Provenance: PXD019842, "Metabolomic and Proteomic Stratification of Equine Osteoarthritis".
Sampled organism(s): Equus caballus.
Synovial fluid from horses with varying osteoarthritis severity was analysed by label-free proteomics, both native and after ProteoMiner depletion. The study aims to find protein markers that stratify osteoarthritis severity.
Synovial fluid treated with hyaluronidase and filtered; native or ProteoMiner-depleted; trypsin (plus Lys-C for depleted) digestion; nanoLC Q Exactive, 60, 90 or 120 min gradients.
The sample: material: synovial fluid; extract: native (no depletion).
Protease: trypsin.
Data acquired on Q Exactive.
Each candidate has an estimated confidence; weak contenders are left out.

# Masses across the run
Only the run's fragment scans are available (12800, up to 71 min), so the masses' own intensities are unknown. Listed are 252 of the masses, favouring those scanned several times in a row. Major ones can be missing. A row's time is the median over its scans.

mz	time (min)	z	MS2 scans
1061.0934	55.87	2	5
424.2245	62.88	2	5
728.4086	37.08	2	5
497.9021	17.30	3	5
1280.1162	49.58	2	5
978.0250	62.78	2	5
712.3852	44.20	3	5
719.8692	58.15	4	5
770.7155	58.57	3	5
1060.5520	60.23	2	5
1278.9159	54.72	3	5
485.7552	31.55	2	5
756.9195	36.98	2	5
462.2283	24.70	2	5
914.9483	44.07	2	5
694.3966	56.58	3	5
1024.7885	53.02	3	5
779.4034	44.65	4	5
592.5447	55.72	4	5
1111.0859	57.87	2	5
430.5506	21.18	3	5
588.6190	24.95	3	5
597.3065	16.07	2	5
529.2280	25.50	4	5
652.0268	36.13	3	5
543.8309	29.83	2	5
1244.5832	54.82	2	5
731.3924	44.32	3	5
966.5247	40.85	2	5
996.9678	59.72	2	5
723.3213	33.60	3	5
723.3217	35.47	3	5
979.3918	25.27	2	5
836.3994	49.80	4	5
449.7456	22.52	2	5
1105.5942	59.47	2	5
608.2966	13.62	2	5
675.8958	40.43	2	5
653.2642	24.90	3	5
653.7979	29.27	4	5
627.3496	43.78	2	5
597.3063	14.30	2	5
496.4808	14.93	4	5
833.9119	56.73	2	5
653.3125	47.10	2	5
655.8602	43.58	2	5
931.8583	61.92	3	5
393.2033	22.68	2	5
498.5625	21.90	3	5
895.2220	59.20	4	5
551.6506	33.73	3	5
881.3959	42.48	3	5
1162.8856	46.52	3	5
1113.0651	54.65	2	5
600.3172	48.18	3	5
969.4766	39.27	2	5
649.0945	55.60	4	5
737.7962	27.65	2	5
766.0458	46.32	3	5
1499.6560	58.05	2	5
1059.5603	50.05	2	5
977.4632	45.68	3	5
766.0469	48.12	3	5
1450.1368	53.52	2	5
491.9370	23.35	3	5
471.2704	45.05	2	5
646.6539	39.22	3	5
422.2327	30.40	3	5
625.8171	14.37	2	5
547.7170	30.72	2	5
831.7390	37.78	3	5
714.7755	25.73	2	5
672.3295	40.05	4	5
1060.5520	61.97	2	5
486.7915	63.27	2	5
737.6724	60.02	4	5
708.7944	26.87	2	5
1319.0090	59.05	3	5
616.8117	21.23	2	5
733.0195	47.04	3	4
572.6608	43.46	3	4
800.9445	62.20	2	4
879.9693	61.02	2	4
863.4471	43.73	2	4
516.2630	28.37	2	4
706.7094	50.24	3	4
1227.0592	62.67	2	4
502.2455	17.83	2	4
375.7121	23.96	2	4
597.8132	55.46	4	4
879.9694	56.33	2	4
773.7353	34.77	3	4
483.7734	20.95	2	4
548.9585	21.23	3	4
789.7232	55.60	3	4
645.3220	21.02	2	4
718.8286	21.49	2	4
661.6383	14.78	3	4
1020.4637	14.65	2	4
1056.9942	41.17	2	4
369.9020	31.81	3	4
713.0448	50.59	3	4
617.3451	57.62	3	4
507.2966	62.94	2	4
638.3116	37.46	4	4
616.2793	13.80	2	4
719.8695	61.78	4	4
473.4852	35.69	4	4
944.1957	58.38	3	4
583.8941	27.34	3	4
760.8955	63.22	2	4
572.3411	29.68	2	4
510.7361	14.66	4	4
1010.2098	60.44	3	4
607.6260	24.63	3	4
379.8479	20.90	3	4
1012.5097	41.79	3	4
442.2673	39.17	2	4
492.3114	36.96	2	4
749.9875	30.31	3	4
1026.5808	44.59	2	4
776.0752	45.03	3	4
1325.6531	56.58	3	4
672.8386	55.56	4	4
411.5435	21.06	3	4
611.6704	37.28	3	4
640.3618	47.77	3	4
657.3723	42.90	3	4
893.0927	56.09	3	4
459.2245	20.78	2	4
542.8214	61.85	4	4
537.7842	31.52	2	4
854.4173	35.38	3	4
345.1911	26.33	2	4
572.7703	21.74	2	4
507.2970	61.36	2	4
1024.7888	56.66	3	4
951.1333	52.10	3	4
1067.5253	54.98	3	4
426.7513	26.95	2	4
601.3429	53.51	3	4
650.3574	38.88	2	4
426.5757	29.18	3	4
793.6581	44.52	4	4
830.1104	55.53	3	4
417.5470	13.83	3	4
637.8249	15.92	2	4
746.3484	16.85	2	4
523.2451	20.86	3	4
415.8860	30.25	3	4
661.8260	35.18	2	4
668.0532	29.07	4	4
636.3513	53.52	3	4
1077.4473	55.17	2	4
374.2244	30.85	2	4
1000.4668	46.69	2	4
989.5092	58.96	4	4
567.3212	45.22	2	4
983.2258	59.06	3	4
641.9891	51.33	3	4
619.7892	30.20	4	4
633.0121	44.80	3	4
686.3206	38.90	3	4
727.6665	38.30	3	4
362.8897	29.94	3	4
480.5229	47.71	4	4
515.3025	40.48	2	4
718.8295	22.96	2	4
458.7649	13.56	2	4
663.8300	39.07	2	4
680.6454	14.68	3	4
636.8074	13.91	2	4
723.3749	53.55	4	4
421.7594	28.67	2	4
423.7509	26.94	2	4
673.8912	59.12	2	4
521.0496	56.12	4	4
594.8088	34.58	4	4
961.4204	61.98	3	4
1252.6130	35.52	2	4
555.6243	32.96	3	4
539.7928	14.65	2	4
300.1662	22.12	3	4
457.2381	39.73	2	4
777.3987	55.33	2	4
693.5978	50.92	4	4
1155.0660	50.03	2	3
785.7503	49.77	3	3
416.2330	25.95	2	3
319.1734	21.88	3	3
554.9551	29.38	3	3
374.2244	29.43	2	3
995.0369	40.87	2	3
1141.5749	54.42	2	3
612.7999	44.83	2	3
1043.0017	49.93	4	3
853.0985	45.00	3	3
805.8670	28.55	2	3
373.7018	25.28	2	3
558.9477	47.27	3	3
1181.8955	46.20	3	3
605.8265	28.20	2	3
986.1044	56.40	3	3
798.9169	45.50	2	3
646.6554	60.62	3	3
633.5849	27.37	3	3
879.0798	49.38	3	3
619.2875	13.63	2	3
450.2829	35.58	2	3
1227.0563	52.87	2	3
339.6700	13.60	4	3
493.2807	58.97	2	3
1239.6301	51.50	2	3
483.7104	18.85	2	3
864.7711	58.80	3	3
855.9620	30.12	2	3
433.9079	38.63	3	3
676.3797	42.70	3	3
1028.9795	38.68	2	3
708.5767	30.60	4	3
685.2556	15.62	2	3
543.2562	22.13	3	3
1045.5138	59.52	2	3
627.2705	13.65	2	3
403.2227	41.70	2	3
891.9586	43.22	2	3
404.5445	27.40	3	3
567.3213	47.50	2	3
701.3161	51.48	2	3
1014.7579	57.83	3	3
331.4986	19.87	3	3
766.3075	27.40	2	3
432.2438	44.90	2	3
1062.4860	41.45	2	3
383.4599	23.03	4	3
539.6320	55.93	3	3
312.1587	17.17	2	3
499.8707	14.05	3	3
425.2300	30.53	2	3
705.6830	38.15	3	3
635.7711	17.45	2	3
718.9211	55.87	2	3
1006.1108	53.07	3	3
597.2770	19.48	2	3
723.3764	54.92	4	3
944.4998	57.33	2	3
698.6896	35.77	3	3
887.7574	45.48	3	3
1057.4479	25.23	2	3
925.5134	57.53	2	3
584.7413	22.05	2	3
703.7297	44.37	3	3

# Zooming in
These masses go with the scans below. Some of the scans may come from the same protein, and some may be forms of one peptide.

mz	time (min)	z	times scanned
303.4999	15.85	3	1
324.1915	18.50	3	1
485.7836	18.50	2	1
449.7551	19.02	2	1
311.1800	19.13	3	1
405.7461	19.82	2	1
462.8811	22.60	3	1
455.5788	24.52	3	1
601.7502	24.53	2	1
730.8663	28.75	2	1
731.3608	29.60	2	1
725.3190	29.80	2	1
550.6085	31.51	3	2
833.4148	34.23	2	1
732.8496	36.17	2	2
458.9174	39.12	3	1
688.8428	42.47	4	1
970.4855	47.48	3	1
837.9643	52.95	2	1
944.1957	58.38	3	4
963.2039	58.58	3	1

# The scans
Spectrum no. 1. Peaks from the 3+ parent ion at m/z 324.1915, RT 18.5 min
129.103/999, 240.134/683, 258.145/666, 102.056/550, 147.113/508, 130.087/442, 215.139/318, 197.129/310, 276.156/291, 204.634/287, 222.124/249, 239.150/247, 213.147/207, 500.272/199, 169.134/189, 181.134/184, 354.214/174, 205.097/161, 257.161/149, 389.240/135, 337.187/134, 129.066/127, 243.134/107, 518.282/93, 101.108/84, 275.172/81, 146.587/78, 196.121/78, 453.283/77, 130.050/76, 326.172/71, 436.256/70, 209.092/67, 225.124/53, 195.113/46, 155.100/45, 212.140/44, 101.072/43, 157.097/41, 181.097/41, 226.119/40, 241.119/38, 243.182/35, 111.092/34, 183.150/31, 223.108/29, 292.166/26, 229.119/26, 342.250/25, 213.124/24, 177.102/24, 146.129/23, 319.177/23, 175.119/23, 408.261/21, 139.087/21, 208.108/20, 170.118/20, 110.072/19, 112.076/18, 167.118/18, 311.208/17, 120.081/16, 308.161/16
What each peak is:
mz,ion
147.113,y1 +K
276.156,y2 +E
389.240,y3 +I
518.282,y4 +E
257.161,b2 +KQ
354.214,b3 +P
453.283,b4 +V
129.103,y1-H2O
130.087,y1-NH3
258.145,y2-H2O
500.272,y4-H2O
239.150,b2-H2O
240.134,b2-NH3
337.187,b3-NH3
436.256,b4-NH3
101.108,a1
169.134,internal PV-CO
197.129,internal PV
215.139,internal EI-CO
225.124,internal EI-H2O
226.119,internal QP
229.119,internal VE
243.134,internal EI
308.161,internal PVE-H2O
326.172,internal PVE
101.072,imm(Q)
102.056,imm(E)
Possible peptides: {"KQPVEIEK": "almost certain, 99%"}
Protein: Haptoglobin (LOC100067869, F6XWM5)

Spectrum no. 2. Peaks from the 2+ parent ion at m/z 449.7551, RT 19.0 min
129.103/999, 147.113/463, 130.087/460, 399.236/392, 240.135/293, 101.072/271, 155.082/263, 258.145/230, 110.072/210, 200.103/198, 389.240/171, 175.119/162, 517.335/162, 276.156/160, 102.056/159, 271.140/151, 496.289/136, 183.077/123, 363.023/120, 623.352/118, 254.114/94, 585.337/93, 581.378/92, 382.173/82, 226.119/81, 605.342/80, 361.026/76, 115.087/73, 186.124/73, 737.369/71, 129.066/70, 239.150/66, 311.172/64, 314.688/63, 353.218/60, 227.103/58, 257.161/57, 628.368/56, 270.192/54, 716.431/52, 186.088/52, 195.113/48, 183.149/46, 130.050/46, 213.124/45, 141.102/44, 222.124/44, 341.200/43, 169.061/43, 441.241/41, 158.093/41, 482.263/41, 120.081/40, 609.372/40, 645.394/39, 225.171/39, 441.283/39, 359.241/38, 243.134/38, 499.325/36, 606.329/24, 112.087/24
What each peak is:
mz,ion
147.113,y1 +K
276.156,y2 +E
389.240,y3 +L
517.335,y4 +K
645.394,y5 +Q
716.431,y6 +A
183.077,b2 +(-17.03)-QA
254.114,b3 +A
382.173,b4 +Q
623.352,b6 +KL
129.103,y1-H2O
130.087,y1-NH3
258.145,y2-H2O
499.325,y4-H2O
628.368,y5-NH3
314.688,y5-NH3++
605.342,b6-H2O
606.329,b6-NH3
155.082,a2
226.119,a3
441.241,parent-NH3++
271.140,internal AAQ
399.236,internal AAQK
441.283,internal AQKL
101.072,imm(Q)
102.056,imm(E)
Possible peptides: {"(-17.03)-QAAQKLEK": "almost certain, 99%"}
Protein: Purine nucleoside phosphorylase (LOC100072592, F7AZD1)

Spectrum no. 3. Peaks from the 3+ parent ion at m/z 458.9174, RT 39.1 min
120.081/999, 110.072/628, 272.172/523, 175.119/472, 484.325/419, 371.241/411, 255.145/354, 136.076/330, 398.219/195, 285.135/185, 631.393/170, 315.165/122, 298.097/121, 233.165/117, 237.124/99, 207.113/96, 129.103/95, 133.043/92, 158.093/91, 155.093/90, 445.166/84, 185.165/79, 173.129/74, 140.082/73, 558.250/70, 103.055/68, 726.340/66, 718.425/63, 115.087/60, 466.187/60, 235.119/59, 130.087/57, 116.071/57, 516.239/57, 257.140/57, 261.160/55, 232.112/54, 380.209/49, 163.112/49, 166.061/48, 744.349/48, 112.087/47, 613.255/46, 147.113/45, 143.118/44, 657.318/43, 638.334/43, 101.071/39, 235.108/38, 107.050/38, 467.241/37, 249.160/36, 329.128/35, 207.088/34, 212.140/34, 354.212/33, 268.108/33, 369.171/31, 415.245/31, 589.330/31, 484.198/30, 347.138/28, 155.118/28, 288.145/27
What each peak is:
mz,ion
175.119,y1 +R
272.172,y2 +P
371.241,y3 +V
484.325,y4 +I
631.393,y5 +F
718.425,y6 +S
261.160,b2 +LF
398.219,b3 +H
558.250,b4 +C(+57.02)
657.318,b5 +V
744.349,b6 +S
158.093,y1-NH3
255.145,y2-NH3
354.212,y3-NH3
380.209,b3-H2O
726.340,b6-H2O
233.165,a2
207.113,internal SF-CO
235.108,internal SF
257.140,internal FH-CO
285.135,internal FH
298.097,internal HC(+57.02)
329.128,internal C(+57.02)VS-H2O
347.138,internal C(+57.02)VS
445.166,internal FHC(+57.02)
484.198,internal HC(+57.02)VS
110.072,imm(H)
112.087,imm(R-NH3)
120.081,imm(F)
133.043,imm(C(cam))
Possible peptides: {"LFHC(+57.02)VSFIVPR": "almost certain, 99%"}
Protein: Alpha-2-macroglobulin (A2M, F6RI47)

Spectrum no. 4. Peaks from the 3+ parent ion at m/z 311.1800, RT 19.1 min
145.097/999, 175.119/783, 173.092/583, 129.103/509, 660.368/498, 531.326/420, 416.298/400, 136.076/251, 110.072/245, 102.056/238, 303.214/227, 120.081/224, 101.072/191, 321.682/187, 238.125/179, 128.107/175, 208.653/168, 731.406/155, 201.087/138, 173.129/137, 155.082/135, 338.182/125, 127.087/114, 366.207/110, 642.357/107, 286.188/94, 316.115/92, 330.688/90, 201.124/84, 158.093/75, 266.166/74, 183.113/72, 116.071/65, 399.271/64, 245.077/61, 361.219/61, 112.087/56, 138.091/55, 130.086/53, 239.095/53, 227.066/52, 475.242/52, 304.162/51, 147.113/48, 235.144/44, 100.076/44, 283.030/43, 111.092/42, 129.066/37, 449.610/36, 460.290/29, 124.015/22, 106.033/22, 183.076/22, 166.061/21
What each peak is:
mz,ion
175.119,y1 +R
303.214,y2 +K
416.298,y3 +L
208.653,y3++
531.326,y4 +D
266.166,y4++
660.368,y5 +E
330.688,y5++
731.406,y6 +A
366.207,y6++
201.124,b2 +VT
158.093,y1-NH3
286.188,y2-NH3
399.271,y3-NH3
642.357,y5-H2O
321.682,y5-H2O++
183.113,b2-H2O
173.129,a2
145.097,internal TA-CO
155.082,internal TA-H2O
173.092,internal TA
183.076,internal AE-H2O
201.087,internal AE
227.066,internal ED-H2O
245.077,internal ED
316.115,internal AED
102.056,imm(E)
112.087,imm(R-NH3)
Possible peptides: {"VTAEDLKR": "almost certain, 99%"}
Protein: Interleukin-1 receptor accessory protein (IL1RAP, F7AWQ9)

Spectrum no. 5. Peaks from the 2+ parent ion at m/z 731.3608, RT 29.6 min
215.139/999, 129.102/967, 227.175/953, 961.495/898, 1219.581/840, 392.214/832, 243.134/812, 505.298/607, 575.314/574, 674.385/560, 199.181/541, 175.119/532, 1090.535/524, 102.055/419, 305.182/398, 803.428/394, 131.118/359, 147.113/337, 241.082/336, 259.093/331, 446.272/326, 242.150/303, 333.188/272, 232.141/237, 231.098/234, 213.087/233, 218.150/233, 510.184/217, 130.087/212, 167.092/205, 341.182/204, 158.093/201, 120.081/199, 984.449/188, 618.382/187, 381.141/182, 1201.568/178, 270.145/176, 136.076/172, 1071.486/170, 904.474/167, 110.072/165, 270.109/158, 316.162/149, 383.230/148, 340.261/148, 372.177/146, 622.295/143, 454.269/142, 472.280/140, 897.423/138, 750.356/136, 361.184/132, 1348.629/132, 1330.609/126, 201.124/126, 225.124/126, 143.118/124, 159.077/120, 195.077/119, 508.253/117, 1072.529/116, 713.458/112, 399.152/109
What each peak is:
mz,ion
175.119,y1 +R
232.141,y2 +G
333.188,y3 +T
446.272,y4 +L
575.314,y5 +E
674.385,y6 +V
803.428,y7 +E
904.474,y8 +T
961.495,y9 +G
1090.535,y10 +E
1219.581,y11 +E
1348.629,y12 +Q(+0.98)
243.134,b2 +IQ(+0.98)
372.177,b3 +E
158.093,y1-NH3
316.162,y3-NH3
1072.529,y10-H2O
1201.568,y11-H2O
1330.609,y12-H2O
225.124,b2-H2O
215.139,a2
159.077,internal GT
213.087,internal TE-H2O
231.098,internal TE
241.082,internal Q(+0.98)E-H2O
259.093,internal Q(+0.98)E
102.055,imm(E)
Possible peptides: {"IQ(+0.98)EEGTEVELTGR": "almost certain, 98%"}
Protein: Alpha-2-macroglobulin (A2M, F6RI47)

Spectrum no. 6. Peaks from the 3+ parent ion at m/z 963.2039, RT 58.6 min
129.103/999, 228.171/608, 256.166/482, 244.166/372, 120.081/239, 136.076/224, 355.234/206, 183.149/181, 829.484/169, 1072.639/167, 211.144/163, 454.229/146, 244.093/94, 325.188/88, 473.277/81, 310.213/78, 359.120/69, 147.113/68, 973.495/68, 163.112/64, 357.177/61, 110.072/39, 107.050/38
What each peak is:
mz,ion
147.113,y1 +K
244.166,y2 +P
1072.639,y9
256.166,b2 +(+57.02)-VV
355.234,b3 +V
973.495,b8
129.103,a1
228.171,a2
183.149,internal PL-CO
211.144,internal PL
244.093,internal EN
310.213,internal PLV
325.188,internal PLN
357.177,internal LNE
359.120,internal DEN
454.229,internal PLNE
473.277,internal PLVY
120.081,imm(F)
136.076,imm(Y)
Possible peptides: {"(+57.02)-VVVLDENFYPLNELIPLVYIKDPK": "less likely, 35%"}
Protein: Alpha-2-macroglobulin (A2M, F6RI47), if the peptide is right

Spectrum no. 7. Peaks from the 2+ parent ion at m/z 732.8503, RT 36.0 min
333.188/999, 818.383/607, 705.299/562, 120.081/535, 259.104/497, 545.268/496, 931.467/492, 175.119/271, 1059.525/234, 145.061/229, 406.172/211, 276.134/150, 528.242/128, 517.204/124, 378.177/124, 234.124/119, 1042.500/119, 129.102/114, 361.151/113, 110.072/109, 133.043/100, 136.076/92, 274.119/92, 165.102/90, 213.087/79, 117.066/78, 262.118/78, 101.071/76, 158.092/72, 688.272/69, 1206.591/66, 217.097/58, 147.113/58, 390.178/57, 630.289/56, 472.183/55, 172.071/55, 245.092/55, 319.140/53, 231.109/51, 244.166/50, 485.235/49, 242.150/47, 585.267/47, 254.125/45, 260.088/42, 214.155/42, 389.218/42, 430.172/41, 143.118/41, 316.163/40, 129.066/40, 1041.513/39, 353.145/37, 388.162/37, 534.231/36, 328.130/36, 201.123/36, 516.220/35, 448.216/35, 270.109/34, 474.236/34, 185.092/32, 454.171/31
What each peak is:
mz,ion
175.119,y1 +R
333.188,y3 +GT
448.216,y4 +D
545.268,y5 +P
705.299,y6 +C(+57.02)
818.383,y7 +L
931.467,y8 +L
1059.525,y9 +Q
1206.591,y10 +F
145.061,b2 +SG
259.104,b3 +N
406.172,b4 +F
534.231,b5 +Q
158.092,y1-NH3
316.163,y3-NH3
528.242,y5-NH3
688.272,y6-NH3
1041.513,y9-H2O
1042.500,y9-NH3
388.162,b4-H2O
516.220,b5-H2O
517.204,b5-NH3
630.289,b6-NH3
117.066,a2
231.109,a3
378.177,a4
172.071,internal GN
185.092,internal PD-CO
213.087,internal PD
214.155,internal QL-CO
234.124,internal NF-CO
242.150,internal QL
262.118,internal NF
270.109,internal PDG
276.134,internal FQ
319.140,internal GNF
389.218,internal FQL
390.178,internal NFQ
101.071,imm(Q)
120.081,imm(F)
133.043,imm(C(cam))
Possible peptides: {"SGNFQLLC(+57.02)PDGTR": "almost certain, 99%"}
Protein: Transferrin (O97973)

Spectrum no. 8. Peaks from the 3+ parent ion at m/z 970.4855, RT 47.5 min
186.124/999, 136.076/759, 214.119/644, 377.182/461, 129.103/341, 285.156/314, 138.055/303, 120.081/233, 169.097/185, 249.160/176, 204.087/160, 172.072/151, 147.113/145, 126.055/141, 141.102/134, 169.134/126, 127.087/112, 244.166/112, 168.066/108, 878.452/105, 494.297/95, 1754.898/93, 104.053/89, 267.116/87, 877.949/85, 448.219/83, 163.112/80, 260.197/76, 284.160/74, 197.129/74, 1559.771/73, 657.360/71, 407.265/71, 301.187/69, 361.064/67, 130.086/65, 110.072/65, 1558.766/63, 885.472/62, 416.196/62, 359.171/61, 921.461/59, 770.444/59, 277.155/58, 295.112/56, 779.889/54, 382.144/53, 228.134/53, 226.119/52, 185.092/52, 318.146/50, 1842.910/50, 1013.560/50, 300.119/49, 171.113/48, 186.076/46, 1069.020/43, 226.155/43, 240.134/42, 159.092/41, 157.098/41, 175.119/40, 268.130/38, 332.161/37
What each peak is:
mz,ion
147.113,y1 +K
260.197,y2 +L
407.265,y3 +F
494.297,y4 +S
657.360,y5 +Y
770.444,y6 +I
885.472,y7 +D
1013.560,y8 +K
1558.766,y13
779.889,y13++
1754.898,y15 +PV
877.949,y15++
921.461,y16++ +S
214.119,b2 +NV
377.182,b3 +Y
129.103,y1-H2O
130.086,y1-NH3
359.171,b3-H2O
186.124,a2
157.098,internal SP-CO
169.134,internal PV-CO
171.113,internal GI
172.072,internal NG
185.092,internal SP
197.129,internal PV
228.134,internal IN
249.160,internal YI-CO
267.116,internal MY-CO
277.155,internal YI
284.160,internal SPV
285.156,internal ING
295.112,internal MY
382.144,internal MYS
416.196,internal NGIM
448.219,internal YING
104.053,imm(M)
120.081,imm(F)
136.076,imm(Y)
878.452,y15++ iso1
1559.771,y13 iso1
Possible peptides: {"NVYINGIMYSPVSNTNEKDIYSFLK": "almost certain, 99%"}
Protein: Alpha-2-macroglobulin (A2M, F6RI47)

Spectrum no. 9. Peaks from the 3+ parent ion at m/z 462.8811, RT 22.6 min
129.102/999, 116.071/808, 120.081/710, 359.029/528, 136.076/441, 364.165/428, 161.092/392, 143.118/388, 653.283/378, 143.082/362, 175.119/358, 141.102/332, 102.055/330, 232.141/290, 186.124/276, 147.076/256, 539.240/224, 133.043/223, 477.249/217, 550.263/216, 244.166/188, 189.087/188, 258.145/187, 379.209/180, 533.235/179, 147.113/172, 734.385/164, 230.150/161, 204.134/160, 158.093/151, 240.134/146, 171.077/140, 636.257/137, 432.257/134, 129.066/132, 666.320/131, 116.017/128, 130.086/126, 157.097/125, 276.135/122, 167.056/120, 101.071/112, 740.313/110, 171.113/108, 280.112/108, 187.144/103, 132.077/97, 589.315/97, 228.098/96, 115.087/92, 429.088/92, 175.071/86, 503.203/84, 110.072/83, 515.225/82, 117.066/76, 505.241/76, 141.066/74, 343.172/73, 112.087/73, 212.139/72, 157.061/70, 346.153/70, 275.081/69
What each peak is:
mz,ion
175.119,y1 +R
232.141,y2 +G
379.209,y3 +F
539.240,y4 +C(+57.02)
653.283,y5 +N
740.313,y6 +S
186.124,b1 +(+57.02)-K
550.263,b4 +YSN
158.093,y1-NH3
636.257,y5-NH3
533.235,b4-NH3
112.087,imm(R-NH3)
120.081,imm(F)
133.043,imm(C(cam))
136.076,imm(Y)
Possible peptides: {"(+57.02)-KYSNPSNC(+57.02)FGR": "about even, 50%", "K(+57.02)YSNPSNC(+57.02)FGR": "less likely, 25%"}
Same sequence; the site is what is uncertain.
Protein: Alpha-2-macroglobulin (A2M, F6RI47), if the peptide is right

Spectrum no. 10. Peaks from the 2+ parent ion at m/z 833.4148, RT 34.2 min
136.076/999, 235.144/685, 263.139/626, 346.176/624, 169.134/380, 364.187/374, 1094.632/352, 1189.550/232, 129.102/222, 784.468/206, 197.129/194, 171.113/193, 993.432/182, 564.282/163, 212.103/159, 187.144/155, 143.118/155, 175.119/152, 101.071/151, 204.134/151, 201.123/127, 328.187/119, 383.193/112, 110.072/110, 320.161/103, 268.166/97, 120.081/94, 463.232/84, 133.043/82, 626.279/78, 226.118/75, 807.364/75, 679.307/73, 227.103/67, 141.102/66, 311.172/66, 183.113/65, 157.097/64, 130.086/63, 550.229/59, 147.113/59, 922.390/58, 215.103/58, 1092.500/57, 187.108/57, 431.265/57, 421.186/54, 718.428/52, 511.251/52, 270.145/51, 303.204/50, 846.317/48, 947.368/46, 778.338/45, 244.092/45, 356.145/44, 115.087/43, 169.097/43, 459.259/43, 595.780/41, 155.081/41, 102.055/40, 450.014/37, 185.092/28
What each peak is: no assignments
Possible peptides: none found

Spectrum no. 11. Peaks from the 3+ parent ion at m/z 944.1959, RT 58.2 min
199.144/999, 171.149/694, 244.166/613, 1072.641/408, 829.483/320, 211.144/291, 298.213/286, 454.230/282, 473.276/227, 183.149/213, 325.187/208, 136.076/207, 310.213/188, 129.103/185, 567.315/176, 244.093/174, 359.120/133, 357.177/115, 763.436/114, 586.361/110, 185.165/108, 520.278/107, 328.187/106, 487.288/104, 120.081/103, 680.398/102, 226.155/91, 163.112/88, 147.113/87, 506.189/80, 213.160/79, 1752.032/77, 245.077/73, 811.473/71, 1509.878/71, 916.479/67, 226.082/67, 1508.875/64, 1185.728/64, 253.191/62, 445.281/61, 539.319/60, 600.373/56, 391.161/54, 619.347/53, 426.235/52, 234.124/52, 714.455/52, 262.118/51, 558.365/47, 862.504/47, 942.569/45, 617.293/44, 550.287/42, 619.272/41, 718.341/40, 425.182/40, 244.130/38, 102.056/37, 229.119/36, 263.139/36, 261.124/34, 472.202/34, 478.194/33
What each peak is:
mz,ion
147.113,y1 +K
244.166,y2 +P
487.288,y4 +KD
600.373,y5 +I
763.436,y6 +Y
862.504,y7 +V
1072.641,y9 +PL
1185.728,y10 +I
1752.032,y15
199.144,b2 +VV
298.213,b3 +V
916.479,b8
129.103,y1-H2O
226.155,y2-H2O
171.149,a2
183.149,internal PL-CO
185.165,internal VL-CO
211.144,internal PL
213.160,internal VL
226.082,internal EN-H2O
229.119,internal LD
234.124,internal NF-CO
244.093,internal EN
244.130,internal KD
245.077,internal DE
261.124,internal YP
262.118,internal NF
263.139,internal VY
310.213,internal PLV
325.187,internal PLN
328.187,internal VLD
357.177,internal LNE
359.120,internal DEN
391.161,internal ENF
425.182,internal NFY
454.230,internal PLNE
472.202,internal LDEN
473.276,internal PLVY
506.189,internal DENF
520.278,internal YIKD
567.315,internal PLNEL
586.361,internal PLVYI
680.398,internal PLNELI
714.455,internal PLVYIK
102.056,imm(E)
120.081,imm(F)
136.076,imm(Y)
Possible peptides: {"VVVLDENFYPLNELIPLVYIKDPK": "almost certain, 99%"}
Protein: Alpha-2-macroglobulin (A2M, F6RI47)

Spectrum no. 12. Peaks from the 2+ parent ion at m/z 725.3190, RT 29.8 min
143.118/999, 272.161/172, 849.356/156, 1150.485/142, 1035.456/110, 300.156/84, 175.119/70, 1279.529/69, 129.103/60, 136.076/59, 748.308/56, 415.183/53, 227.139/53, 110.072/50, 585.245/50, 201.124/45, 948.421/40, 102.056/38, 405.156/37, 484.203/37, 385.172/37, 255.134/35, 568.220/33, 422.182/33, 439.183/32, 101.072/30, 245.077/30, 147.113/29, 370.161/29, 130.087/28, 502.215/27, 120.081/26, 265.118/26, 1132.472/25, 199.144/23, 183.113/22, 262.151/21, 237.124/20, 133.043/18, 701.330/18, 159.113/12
What each peak is:
mz,ion
175.119,y1 +R
262.151,y2 +S
422.182,y3 +C(+57.02)
585.245,y4 +Y
748.308,y5 +Y
849.356,y6 +T
948.421,y7 +V
1035.456,y8 +S
1150.485,y9 +D
1279.529,y10 +E
300.156,b2 +(+57.02)-LE
415.183,b3 +D
502.215,b4 +S
405.156,y3-NH3
568.220,y4-NH3
1132.472,y9-H2O
484.203,b4-H2O
143.118,a1
272.161,a2
183.113,internal VT-H2O
201.124,internal VT
237.124,internal TY-CO
245.077,internal ED
265.118,internal TY
102.056,imm(E)
133.043,imm(C(cam))
136.076,imm(Y)
Possible peptides: {"(+57.02)-LEDSVTYYC(+57.02)SR": "highly likely, 85%"}
Protein: Complement factor B (CFB, A0A3Q2IDD2)

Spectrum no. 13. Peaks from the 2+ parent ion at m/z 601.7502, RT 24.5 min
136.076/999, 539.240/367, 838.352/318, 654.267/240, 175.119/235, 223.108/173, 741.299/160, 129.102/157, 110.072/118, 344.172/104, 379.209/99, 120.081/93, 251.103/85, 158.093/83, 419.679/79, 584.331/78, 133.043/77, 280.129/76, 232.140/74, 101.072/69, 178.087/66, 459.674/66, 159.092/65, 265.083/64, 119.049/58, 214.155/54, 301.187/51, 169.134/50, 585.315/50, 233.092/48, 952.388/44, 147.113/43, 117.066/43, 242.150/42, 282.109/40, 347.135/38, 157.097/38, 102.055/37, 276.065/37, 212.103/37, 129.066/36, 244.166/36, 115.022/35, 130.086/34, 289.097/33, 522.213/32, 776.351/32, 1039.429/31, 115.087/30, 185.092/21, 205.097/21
What each peak is:
mz,ion
175.119,y1 +R
232.140,y2 +G
379.209,y3 +F
539.240,y4 +C(+57.02)
654.267,y5 +N(+0.98)
741.299,y6 +S
838.352,y7 +P
419.679,y7++
952.388,y8 +N
1039.429,y9 +S
251.103,b2 +YS
158.093,y1-NH3
522.213,y4-NH3
233.092,b2-H2O
347.135,b3-H2O
223.108,a2
157.097,internal PS-CO
185.092,internal PS
205.097,internal FG
212.103,internal NP
276.065,internal N(+0.98)C(+57.02)
120.081,imm(F)
133.043,imm(C(cam))
136.076,imm(Y)
Possible peptides: {"YSNPSN(+0.98)C(+57.02)FGR": "almost certain, 99%"}
Protein: Alpha-2-macroglobulin (A2M, F6RI47)

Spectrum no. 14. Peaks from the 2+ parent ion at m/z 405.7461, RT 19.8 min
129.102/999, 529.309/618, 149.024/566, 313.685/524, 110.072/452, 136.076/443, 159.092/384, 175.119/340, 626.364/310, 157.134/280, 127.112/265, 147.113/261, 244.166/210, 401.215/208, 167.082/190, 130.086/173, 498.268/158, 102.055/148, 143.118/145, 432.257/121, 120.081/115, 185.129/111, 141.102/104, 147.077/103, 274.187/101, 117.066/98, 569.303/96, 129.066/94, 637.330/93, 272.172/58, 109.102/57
What each peak is:
mz,ion
175.119,y1 +R
401.215,y3 +PQ(+0.98)
529.309,y4 +K
626.364,y5 +P
313.685,y5++
185.129,b2 +AL
157.134,a2
Possible peptides: {"ALPKPQ(+0.98)R": "highly likely, 95%"}
Protein: Hemopexin (HPX, F6X1I8)

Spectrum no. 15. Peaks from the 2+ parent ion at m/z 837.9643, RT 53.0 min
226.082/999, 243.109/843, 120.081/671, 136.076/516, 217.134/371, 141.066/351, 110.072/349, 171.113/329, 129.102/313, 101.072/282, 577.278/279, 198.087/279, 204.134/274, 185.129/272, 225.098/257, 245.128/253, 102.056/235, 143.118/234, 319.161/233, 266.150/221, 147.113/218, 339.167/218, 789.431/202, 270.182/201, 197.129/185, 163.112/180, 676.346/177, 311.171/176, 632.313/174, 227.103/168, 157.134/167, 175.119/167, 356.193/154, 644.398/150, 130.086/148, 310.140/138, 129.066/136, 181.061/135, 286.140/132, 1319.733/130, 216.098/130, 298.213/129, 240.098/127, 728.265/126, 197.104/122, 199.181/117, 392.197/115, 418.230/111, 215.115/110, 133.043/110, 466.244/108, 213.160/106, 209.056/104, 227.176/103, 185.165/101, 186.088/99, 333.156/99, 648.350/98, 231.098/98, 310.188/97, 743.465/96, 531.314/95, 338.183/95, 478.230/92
What each peak is:
mz,ion
147.113,y1 +K
204.134,y2 +G
319.161,y3 +D
418.230,y4 +V
531.314,y5 +L
644.398,y6 +L
743.465,y7 +V
1319.733,y12
186.088,b1 +(+57.02)-Q
243.109,b2 +G
356.193,b3 +I
129.102,y1-H2O
130.086,y1-NH3
225.098,b2-H2O
226.082,b2-NH3
338.183,b3-H2O
339.167,b3-NH3
215.115,a2
333.156,internal FGQ
392.197,internal PFF
577.278,internal PFFGQ
676.346,internal PFFGQV
101.072,imm(Q)
120.081,imm(F)
Possible peptides: {"(+57.02)-QGIPFFGQVLLVDGK": "highly likely, 85%"}
Protein: Alpha-2-macroglobulin (A2M, F6RI47)

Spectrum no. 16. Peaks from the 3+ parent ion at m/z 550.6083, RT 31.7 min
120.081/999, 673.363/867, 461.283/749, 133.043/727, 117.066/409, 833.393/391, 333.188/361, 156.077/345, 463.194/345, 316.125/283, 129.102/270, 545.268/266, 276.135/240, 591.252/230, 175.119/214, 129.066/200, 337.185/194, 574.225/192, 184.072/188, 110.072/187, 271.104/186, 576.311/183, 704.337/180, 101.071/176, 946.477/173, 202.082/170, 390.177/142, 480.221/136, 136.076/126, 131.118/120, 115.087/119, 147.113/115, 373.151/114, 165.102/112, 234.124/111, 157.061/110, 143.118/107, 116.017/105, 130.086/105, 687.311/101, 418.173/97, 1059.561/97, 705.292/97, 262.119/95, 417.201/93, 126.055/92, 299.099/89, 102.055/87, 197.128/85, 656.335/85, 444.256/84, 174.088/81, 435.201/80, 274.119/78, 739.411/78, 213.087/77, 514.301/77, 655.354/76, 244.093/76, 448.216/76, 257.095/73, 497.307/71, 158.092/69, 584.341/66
What each peak is:
mz,ion
147.113,y1 +K
461.283,y4 +GTR
576.311,y5 +D
673.363,y6 +P
337.185,y6++
833.393,y7 +C(+57.02)
417.201,y7++
946.477,y8 +L
1059.561,y9 +L
202.082,b2 +(+57.02)-SG
316.125,b3 +N
463.194,b4 +F
591.252,b5 +Q
704.337,b6 +L
129.102,y1-H2O
130.086,y1-NH3
444.256,y4-NH3
655.354,y6-H2O
656.335,y6-NH3
184.072,b2-H2O
299.099,b3-NH3
574.225,b5-NH3
687.311,b6-NH3
117.066,a1
174.088,a2
435.201,a4
213.087,internal PD
234.124,internal NF-CO
262.119,internal NF
274.119,internal LC(+57.02)
276.135,internal FQ
390.177,internal NFQ
101.071,imm(Q)
120.081,imm(F)
133.043,imm(C(cam))
Possible peptides: {"(+57.02)-SGNFQLLC(+57.02)PDGTRK": "more likely than not, 70%"}
Protein: Transferrin (O97973), if the peptide is right

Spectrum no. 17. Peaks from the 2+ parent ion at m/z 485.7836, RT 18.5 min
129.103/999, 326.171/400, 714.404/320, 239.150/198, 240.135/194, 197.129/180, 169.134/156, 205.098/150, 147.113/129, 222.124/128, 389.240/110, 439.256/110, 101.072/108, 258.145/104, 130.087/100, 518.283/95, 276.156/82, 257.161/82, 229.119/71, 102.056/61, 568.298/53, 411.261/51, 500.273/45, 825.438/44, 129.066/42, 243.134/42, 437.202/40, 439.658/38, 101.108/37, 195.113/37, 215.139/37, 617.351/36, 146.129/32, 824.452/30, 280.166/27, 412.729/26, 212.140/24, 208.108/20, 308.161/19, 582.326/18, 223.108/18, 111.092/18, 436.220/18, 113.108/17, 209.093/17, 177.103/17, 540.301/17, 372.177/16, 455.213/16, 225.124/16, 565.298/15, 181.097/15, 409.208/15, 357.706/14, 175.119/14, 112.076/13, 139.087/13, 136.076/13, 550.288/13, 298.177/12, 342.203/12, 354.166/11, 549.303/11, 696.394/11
Same neutral mass as scan 1, at another charge and at about the same time. Recurring here: scan 1's b2, y1, y2, y3 and y4.
What each peak is:
mz,ion
147.113,y1 +K
276.156,y2 +E
389.240,y3 +I
518.283,y4 +E
617.351,y5 +V
714.404,y6 +P
357.706,y6++
257.161,b2 +KQ
582.326,b5 +PVE
824.452,b7 +IE
412.729,b7++
129.103,y1-H2O
130.087,y1-NH3
258.145,y2-H2O
500.273,y4-H2O
696.394,y6-H2O
825.438,y7-NH3
239.150,b2-H2O
240.135,b2-NH3
565.298,b5-NH3
101.108,a1
308.161,internal PVE-H2O
326.171,internal PVE
342.203,internal VEI
354.166,internal EIE-H2O
372.177,internal EIE
439.256,internal PVEI
568.298,internal PVEIE
101.072,imm(Q)
102.056,imm(E)
Possible peptides: {"KQPVEIEK": "almost certain, 99%"}
Protein: Haptoglobin (LOC100067869, F6XWM5)

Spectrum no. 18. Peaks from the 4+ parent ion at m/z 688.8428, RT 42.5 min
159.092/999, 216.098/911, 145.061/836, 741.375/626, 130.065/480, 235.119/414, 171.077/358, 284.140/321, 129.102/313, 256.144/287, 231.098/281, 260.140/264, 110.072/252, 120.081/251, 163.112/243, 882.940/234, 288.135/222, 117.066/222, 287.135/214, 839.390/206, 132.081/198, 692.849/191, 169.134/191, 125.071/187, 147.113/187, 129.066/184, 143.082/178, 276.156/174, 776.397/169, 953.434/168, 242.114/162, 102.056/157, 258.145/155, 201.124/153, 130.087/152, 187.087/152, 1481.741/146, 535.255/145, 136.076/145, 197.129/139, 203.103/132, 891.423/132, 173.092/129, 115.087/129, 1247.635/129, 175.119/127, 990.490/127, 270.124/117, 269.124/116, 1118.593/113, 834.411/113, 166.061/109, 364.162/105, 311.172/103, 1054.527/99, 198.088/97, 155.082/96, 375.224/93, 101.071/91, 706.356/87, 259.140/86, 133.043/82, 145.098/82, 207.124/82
What each peak is:
mz,ion
147.113,y1 +K
276.156,y2 +E
375.224,y3 +V
535.255,y4 +C(+57.02)
776.397,y7 +GAL
891.423,y8 +D
990.490,y9 +V
1118.593,y10 +K
1247.635,y11 +E
692.849,y12++ +H
1481.741,y13 +P
741.375,y13++
834.411,y14++ +W
882.940,y15++ +P
1054.527,y18++ +TEL
145.061,b2 +SG
216.098,b3 +A
287.135,b4 +A
129.102,y1-H2O
130.087,y1-NH3
258.145,y2-H2O
198.088,b3-H2O
269.124,b4-H2O
117.066,a2
259.140,a4
101.071,internal GA-CO
115.087,internal AA-CO
129.066,internal GA
143.082,internal AA
145.098,internal AT-CO
155.082,internal AT-H2O
173.092,internal AT
203.103,internal TE-CO
207.124,internal PH-CO
231.098,internal TE
235.119,internal PH
256.144,internal PW-CO
260.140,internal TW-CO
270.124,internal TW-H2O
284.140,internal PW
288.135,internal TW
364.162,internal PHE
706.356,internal PHEKVD
102.056,imm(E)
110.072,imm(H)
133.043,imm(C(cam))
159.092,imm(W)
Possible peptides: {"SGAAATWTELPWPHEKVDGALC(+57.02)VEK": "almost certain, 99%"}
Protein: Hemopexin (HPX, F6X1I8)

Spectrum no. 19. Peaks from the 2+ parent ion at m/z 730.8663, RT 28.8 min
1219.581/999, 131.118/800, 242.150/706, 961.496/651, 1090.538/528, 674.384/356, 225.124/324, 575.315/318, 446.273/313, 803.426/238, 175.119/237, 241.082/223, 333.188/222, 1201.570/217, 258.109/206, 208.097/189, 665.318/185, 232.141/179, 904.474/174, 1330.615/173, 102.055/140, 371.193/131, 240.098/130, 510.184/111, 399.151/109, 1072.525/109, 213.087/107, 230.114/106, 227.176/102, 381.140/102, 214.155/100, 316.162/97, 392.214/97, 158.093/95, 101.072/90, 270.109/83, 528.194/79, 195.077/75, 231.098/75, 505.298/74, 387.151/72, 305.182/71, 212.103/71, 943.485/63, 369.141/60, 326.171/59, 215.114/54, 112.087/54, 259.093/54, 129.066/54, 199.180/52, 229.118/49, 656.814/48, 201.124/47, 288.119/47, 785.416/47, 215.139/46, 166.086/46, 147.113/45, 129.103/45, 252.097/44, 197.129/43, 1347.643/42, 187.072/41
Compared with scan 5, this peptide measures about 0.99 Da lighter. The peaks in common include that scan's y4, y5, y6, y7, y8, y9, y10 and y11. Shifted by that mass: scan 5's b2 to 242.150, b3 to 371.193, y12 to 1347.643.
What each peak is:
mz,ion
175.119,y1 +R
232.141,y2 +G
333.188,y3 +T
446.273,y4 +L
575.315,y5 +E
674.384,y6 +V
803.426,y7 +E
904.474,y8 +T
961.496,y9 +G
1090.538,y10 +E
1219.581,y11 +E
1347.643,y12 +Q
242.150,b2 +IQ
371.193,b3 +E
158.093,y1-NH3
215.114,y2-NH3
316.162,y3-NH3
785.416,y7-H2O
943.485,y9-H2O
1072.525,y10-H2O
1201.570,y11-H2O
1330.615,y12-NH3
665.318,y12-H2O++
225.124,b2-NH3
214.155,a2
187.072,internal EG
197.129,internal LT-H2O
201.124,internal EV-CO
213.087,internal TE-H2O
215.139,internal LT
229.118,internal EV
230.114,internal QE-CO
231.098,internal TE
240.098,internal QE-H2O
241.082,internal EE-H2O
258.109,internal QE
259.093,internal EE
270.109,internal EGT-H2O
288.119,internal EGT
369.141,internal QEE-H2O
387.151,internal QEE
101.072,imm(Q)
102.055,imm(E)
112.087,imm(R-NH3)
Possible peptides: {"IQEEGTEVELTGR": "almost certain, 99%"}
Protein: Alpha-2-macroglobulin (A2M, F6RI47)

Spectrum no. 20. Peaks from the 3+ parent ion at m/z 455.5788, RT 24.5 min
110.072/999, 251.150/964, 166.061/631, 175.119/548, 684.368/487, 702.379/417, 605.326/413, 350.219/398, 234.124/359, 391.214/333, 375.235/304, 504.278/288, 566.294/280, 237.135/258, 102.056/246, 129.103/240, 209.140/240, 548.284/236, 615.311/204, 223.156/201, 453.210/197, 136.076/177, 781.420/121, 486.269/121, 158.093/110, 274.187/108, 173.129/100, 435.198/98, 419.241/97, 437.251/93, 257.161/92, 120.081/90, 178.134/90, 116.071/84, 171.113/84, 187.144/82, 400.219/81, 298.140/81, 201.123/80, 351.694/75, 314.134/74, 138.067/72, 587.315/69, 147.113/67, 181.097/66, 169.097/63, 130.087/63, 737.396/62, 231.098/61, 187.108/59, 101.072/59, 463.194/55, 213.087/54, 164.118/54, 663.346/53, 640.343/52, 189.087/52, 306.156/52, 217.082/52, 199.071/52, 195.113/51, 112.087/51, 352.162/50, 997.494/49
What each peak is:
mz,ion
175.119,y1 +R
274.187,y2 +V
375.235,y3 +T
504.278,y4 +E
605.326,y5 +T
702.379,y6 +P
351.694,y6++
400.219,y7++ +P
251.150,b2 +IH
350.219,b3 +V
437.251,b4 +S
566.294,b5 +E
663.346,b6 +P
158.093,y1-NH3
257.161,y2-NH3
486.269,y4-H2O
587.315,y5-H2O
684.368,y6-H2O
781.420,y7-H2O
391.214,y7-H2O++
997.494,y9-H2O
419.241,b4-H2O
548.284,b5-H2O
223.156,a2
169.097,internal VS-H2O
173.129,internal TV-CO
187.108,internal VS
189.087,internal SE-CO
195.113,internal PP
199.071,internal SE-H2O
201.123,internal TV
209.140,internal HV-CO
213.087,internal TE-H2O
217.082,internal SE
231.098,internal TE
237.135,internal HV
314.134,internal SEP
453.210,internal HVSE
102.056,imm(E)
110.072,imm(H)
112.087,imm(R-NH3)
Possible peptides: {"IHVSEPPTETVR": "almost certain, 99%"}
Protein: Alpha-2-macroglobulin (A2M, F6RI47)

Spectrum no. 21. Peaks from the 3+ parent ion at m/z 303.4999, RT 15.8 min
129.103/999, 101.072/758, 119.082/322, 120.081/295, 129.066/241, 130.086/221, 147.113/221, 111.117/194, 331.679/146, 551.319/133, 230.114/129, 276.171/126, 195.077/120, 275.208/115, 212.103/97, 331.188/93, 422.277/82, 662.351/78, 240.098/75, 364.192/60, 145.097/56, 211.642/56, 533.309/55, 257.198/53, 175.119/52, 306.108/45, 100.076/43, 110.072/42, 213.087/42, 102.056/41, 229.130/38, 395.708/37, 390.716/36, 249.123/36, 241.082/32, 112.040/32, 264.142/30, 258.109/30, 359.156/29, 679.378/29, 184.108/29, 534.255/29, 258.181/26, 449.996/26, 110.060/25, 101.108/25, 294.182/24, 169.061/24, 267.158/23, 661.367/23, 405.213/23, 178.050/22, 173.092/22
What each peak is:
mz,ion
147.113,y1 +K
275.208,y2 +K
422.277,y3 +F
211.642,y3++
551.319,y4 +E
679.378,y5 +Q
390.716,y6++ +T
129.066,b2 +GA
230.114,b3 +T
129.103,y1-H2O
130.086,y1-NH3
257.198,y2-H2O
258.181,y2-NH3
533.309,y4-H2O
267.158,y4-H2O++
661.367,y5-H2O
662.351,y5-NH3
331.188,y5-H2O++
331.679,y5-NH3++
212.103,b3-H2O
101.072,a2
145.097,internal AT-CO
173.092,internal AT
240.098,internal QE-H2O
258.109,internal QE
276.171,internal FK
359.156,internal TQE
405.213,internal EFK
101.108,imm(K)
102.056,imm(E)
120.081,imm(F)
Possible peptides: {"GATQEFKK": "almost certain, 99%"}
Protein: Alpha-2-macroglobulin (A2M, F6RI47)

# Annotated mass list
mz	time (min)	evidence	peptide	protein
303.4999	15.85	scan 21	GATQEFKK	A2M
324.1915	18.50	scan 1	KQPVEIEK	Haptoglobin (F6XWM5)
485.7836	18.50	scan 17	KQPVEIEK	Haptoglobin (F6XWM5)
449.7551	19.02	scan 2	(-17.03)-QAAQKLEK	Purine nucleoside phosphorylase (F7AZD1)
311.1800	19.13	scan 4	VTAEDLKR	IL1RAP
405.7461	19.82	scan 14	ALPKPQ(+0.98)R	HPX
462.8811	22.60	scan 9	(+57.02)-KYSNPSNC(+57.02)FGR (only a guess)	A2M, if the peptide is right
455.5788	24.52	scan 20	IHVSEPPTETVR	A2M
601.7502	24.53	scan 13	YSNPSN(+0.98)C(+57.02)FGR	A2M
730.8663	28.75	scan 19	IQEEGTEVELTGR	A2M
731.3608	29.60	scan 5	IQ(+0.98)EEGTEVELTGR	A2M
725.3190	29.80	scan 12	(+57.02)-LEDSVTYYC(+57.02)SR	CFB
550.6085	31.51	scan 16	(+57.02)-SGNFQLLC(+57.02)PDGTRK (uncertain)	Transferrin (O97973), if the peptide is right
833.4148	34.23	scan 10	unlabelled	-
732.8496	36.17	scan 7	SGNFQLLC(+57.02)PDGTR	Transferrin (O97973)
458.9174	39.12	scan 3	LFHC(+57.02)VSFIVPR	A2M
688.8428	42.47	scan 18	SGAAATWTELPWPHEKVDGALC(+57.02)VEK	HPX
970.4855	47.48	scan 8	NVYINGIMYSPVSNTNEKDIYSFLK	A2M
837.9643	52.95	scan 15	(+57.02)-QGIPFFGQVLLVDGK	A2M
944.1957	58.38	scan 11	VVVLDENFYPLNELIPLVYIKDPK	A2M
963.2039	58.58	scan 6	(+57.02)-VVVLDENFYPLNELIPLVYIKDPK (only a guess)	A2M, if the peptide is right

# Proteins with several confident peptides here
- Scans 3, 5, 8, 11, 13, 15, 19, 20 and 21: 8 peptides of Alpha-2-macroglobulin (A2M, F6RI47). These scans cover residues 83-93, 109-116, 148-171, 272-281, 326-338, 361-375, 649-673 and 724-735 of its 1476 residues. Scans 6 and 9 may belong here too.
- Scans 14 and 18: 2 peptides of Hemopexin (HPX, F6X1I8). These scans cover residues 387-411 and 447-453 of its 462 residues.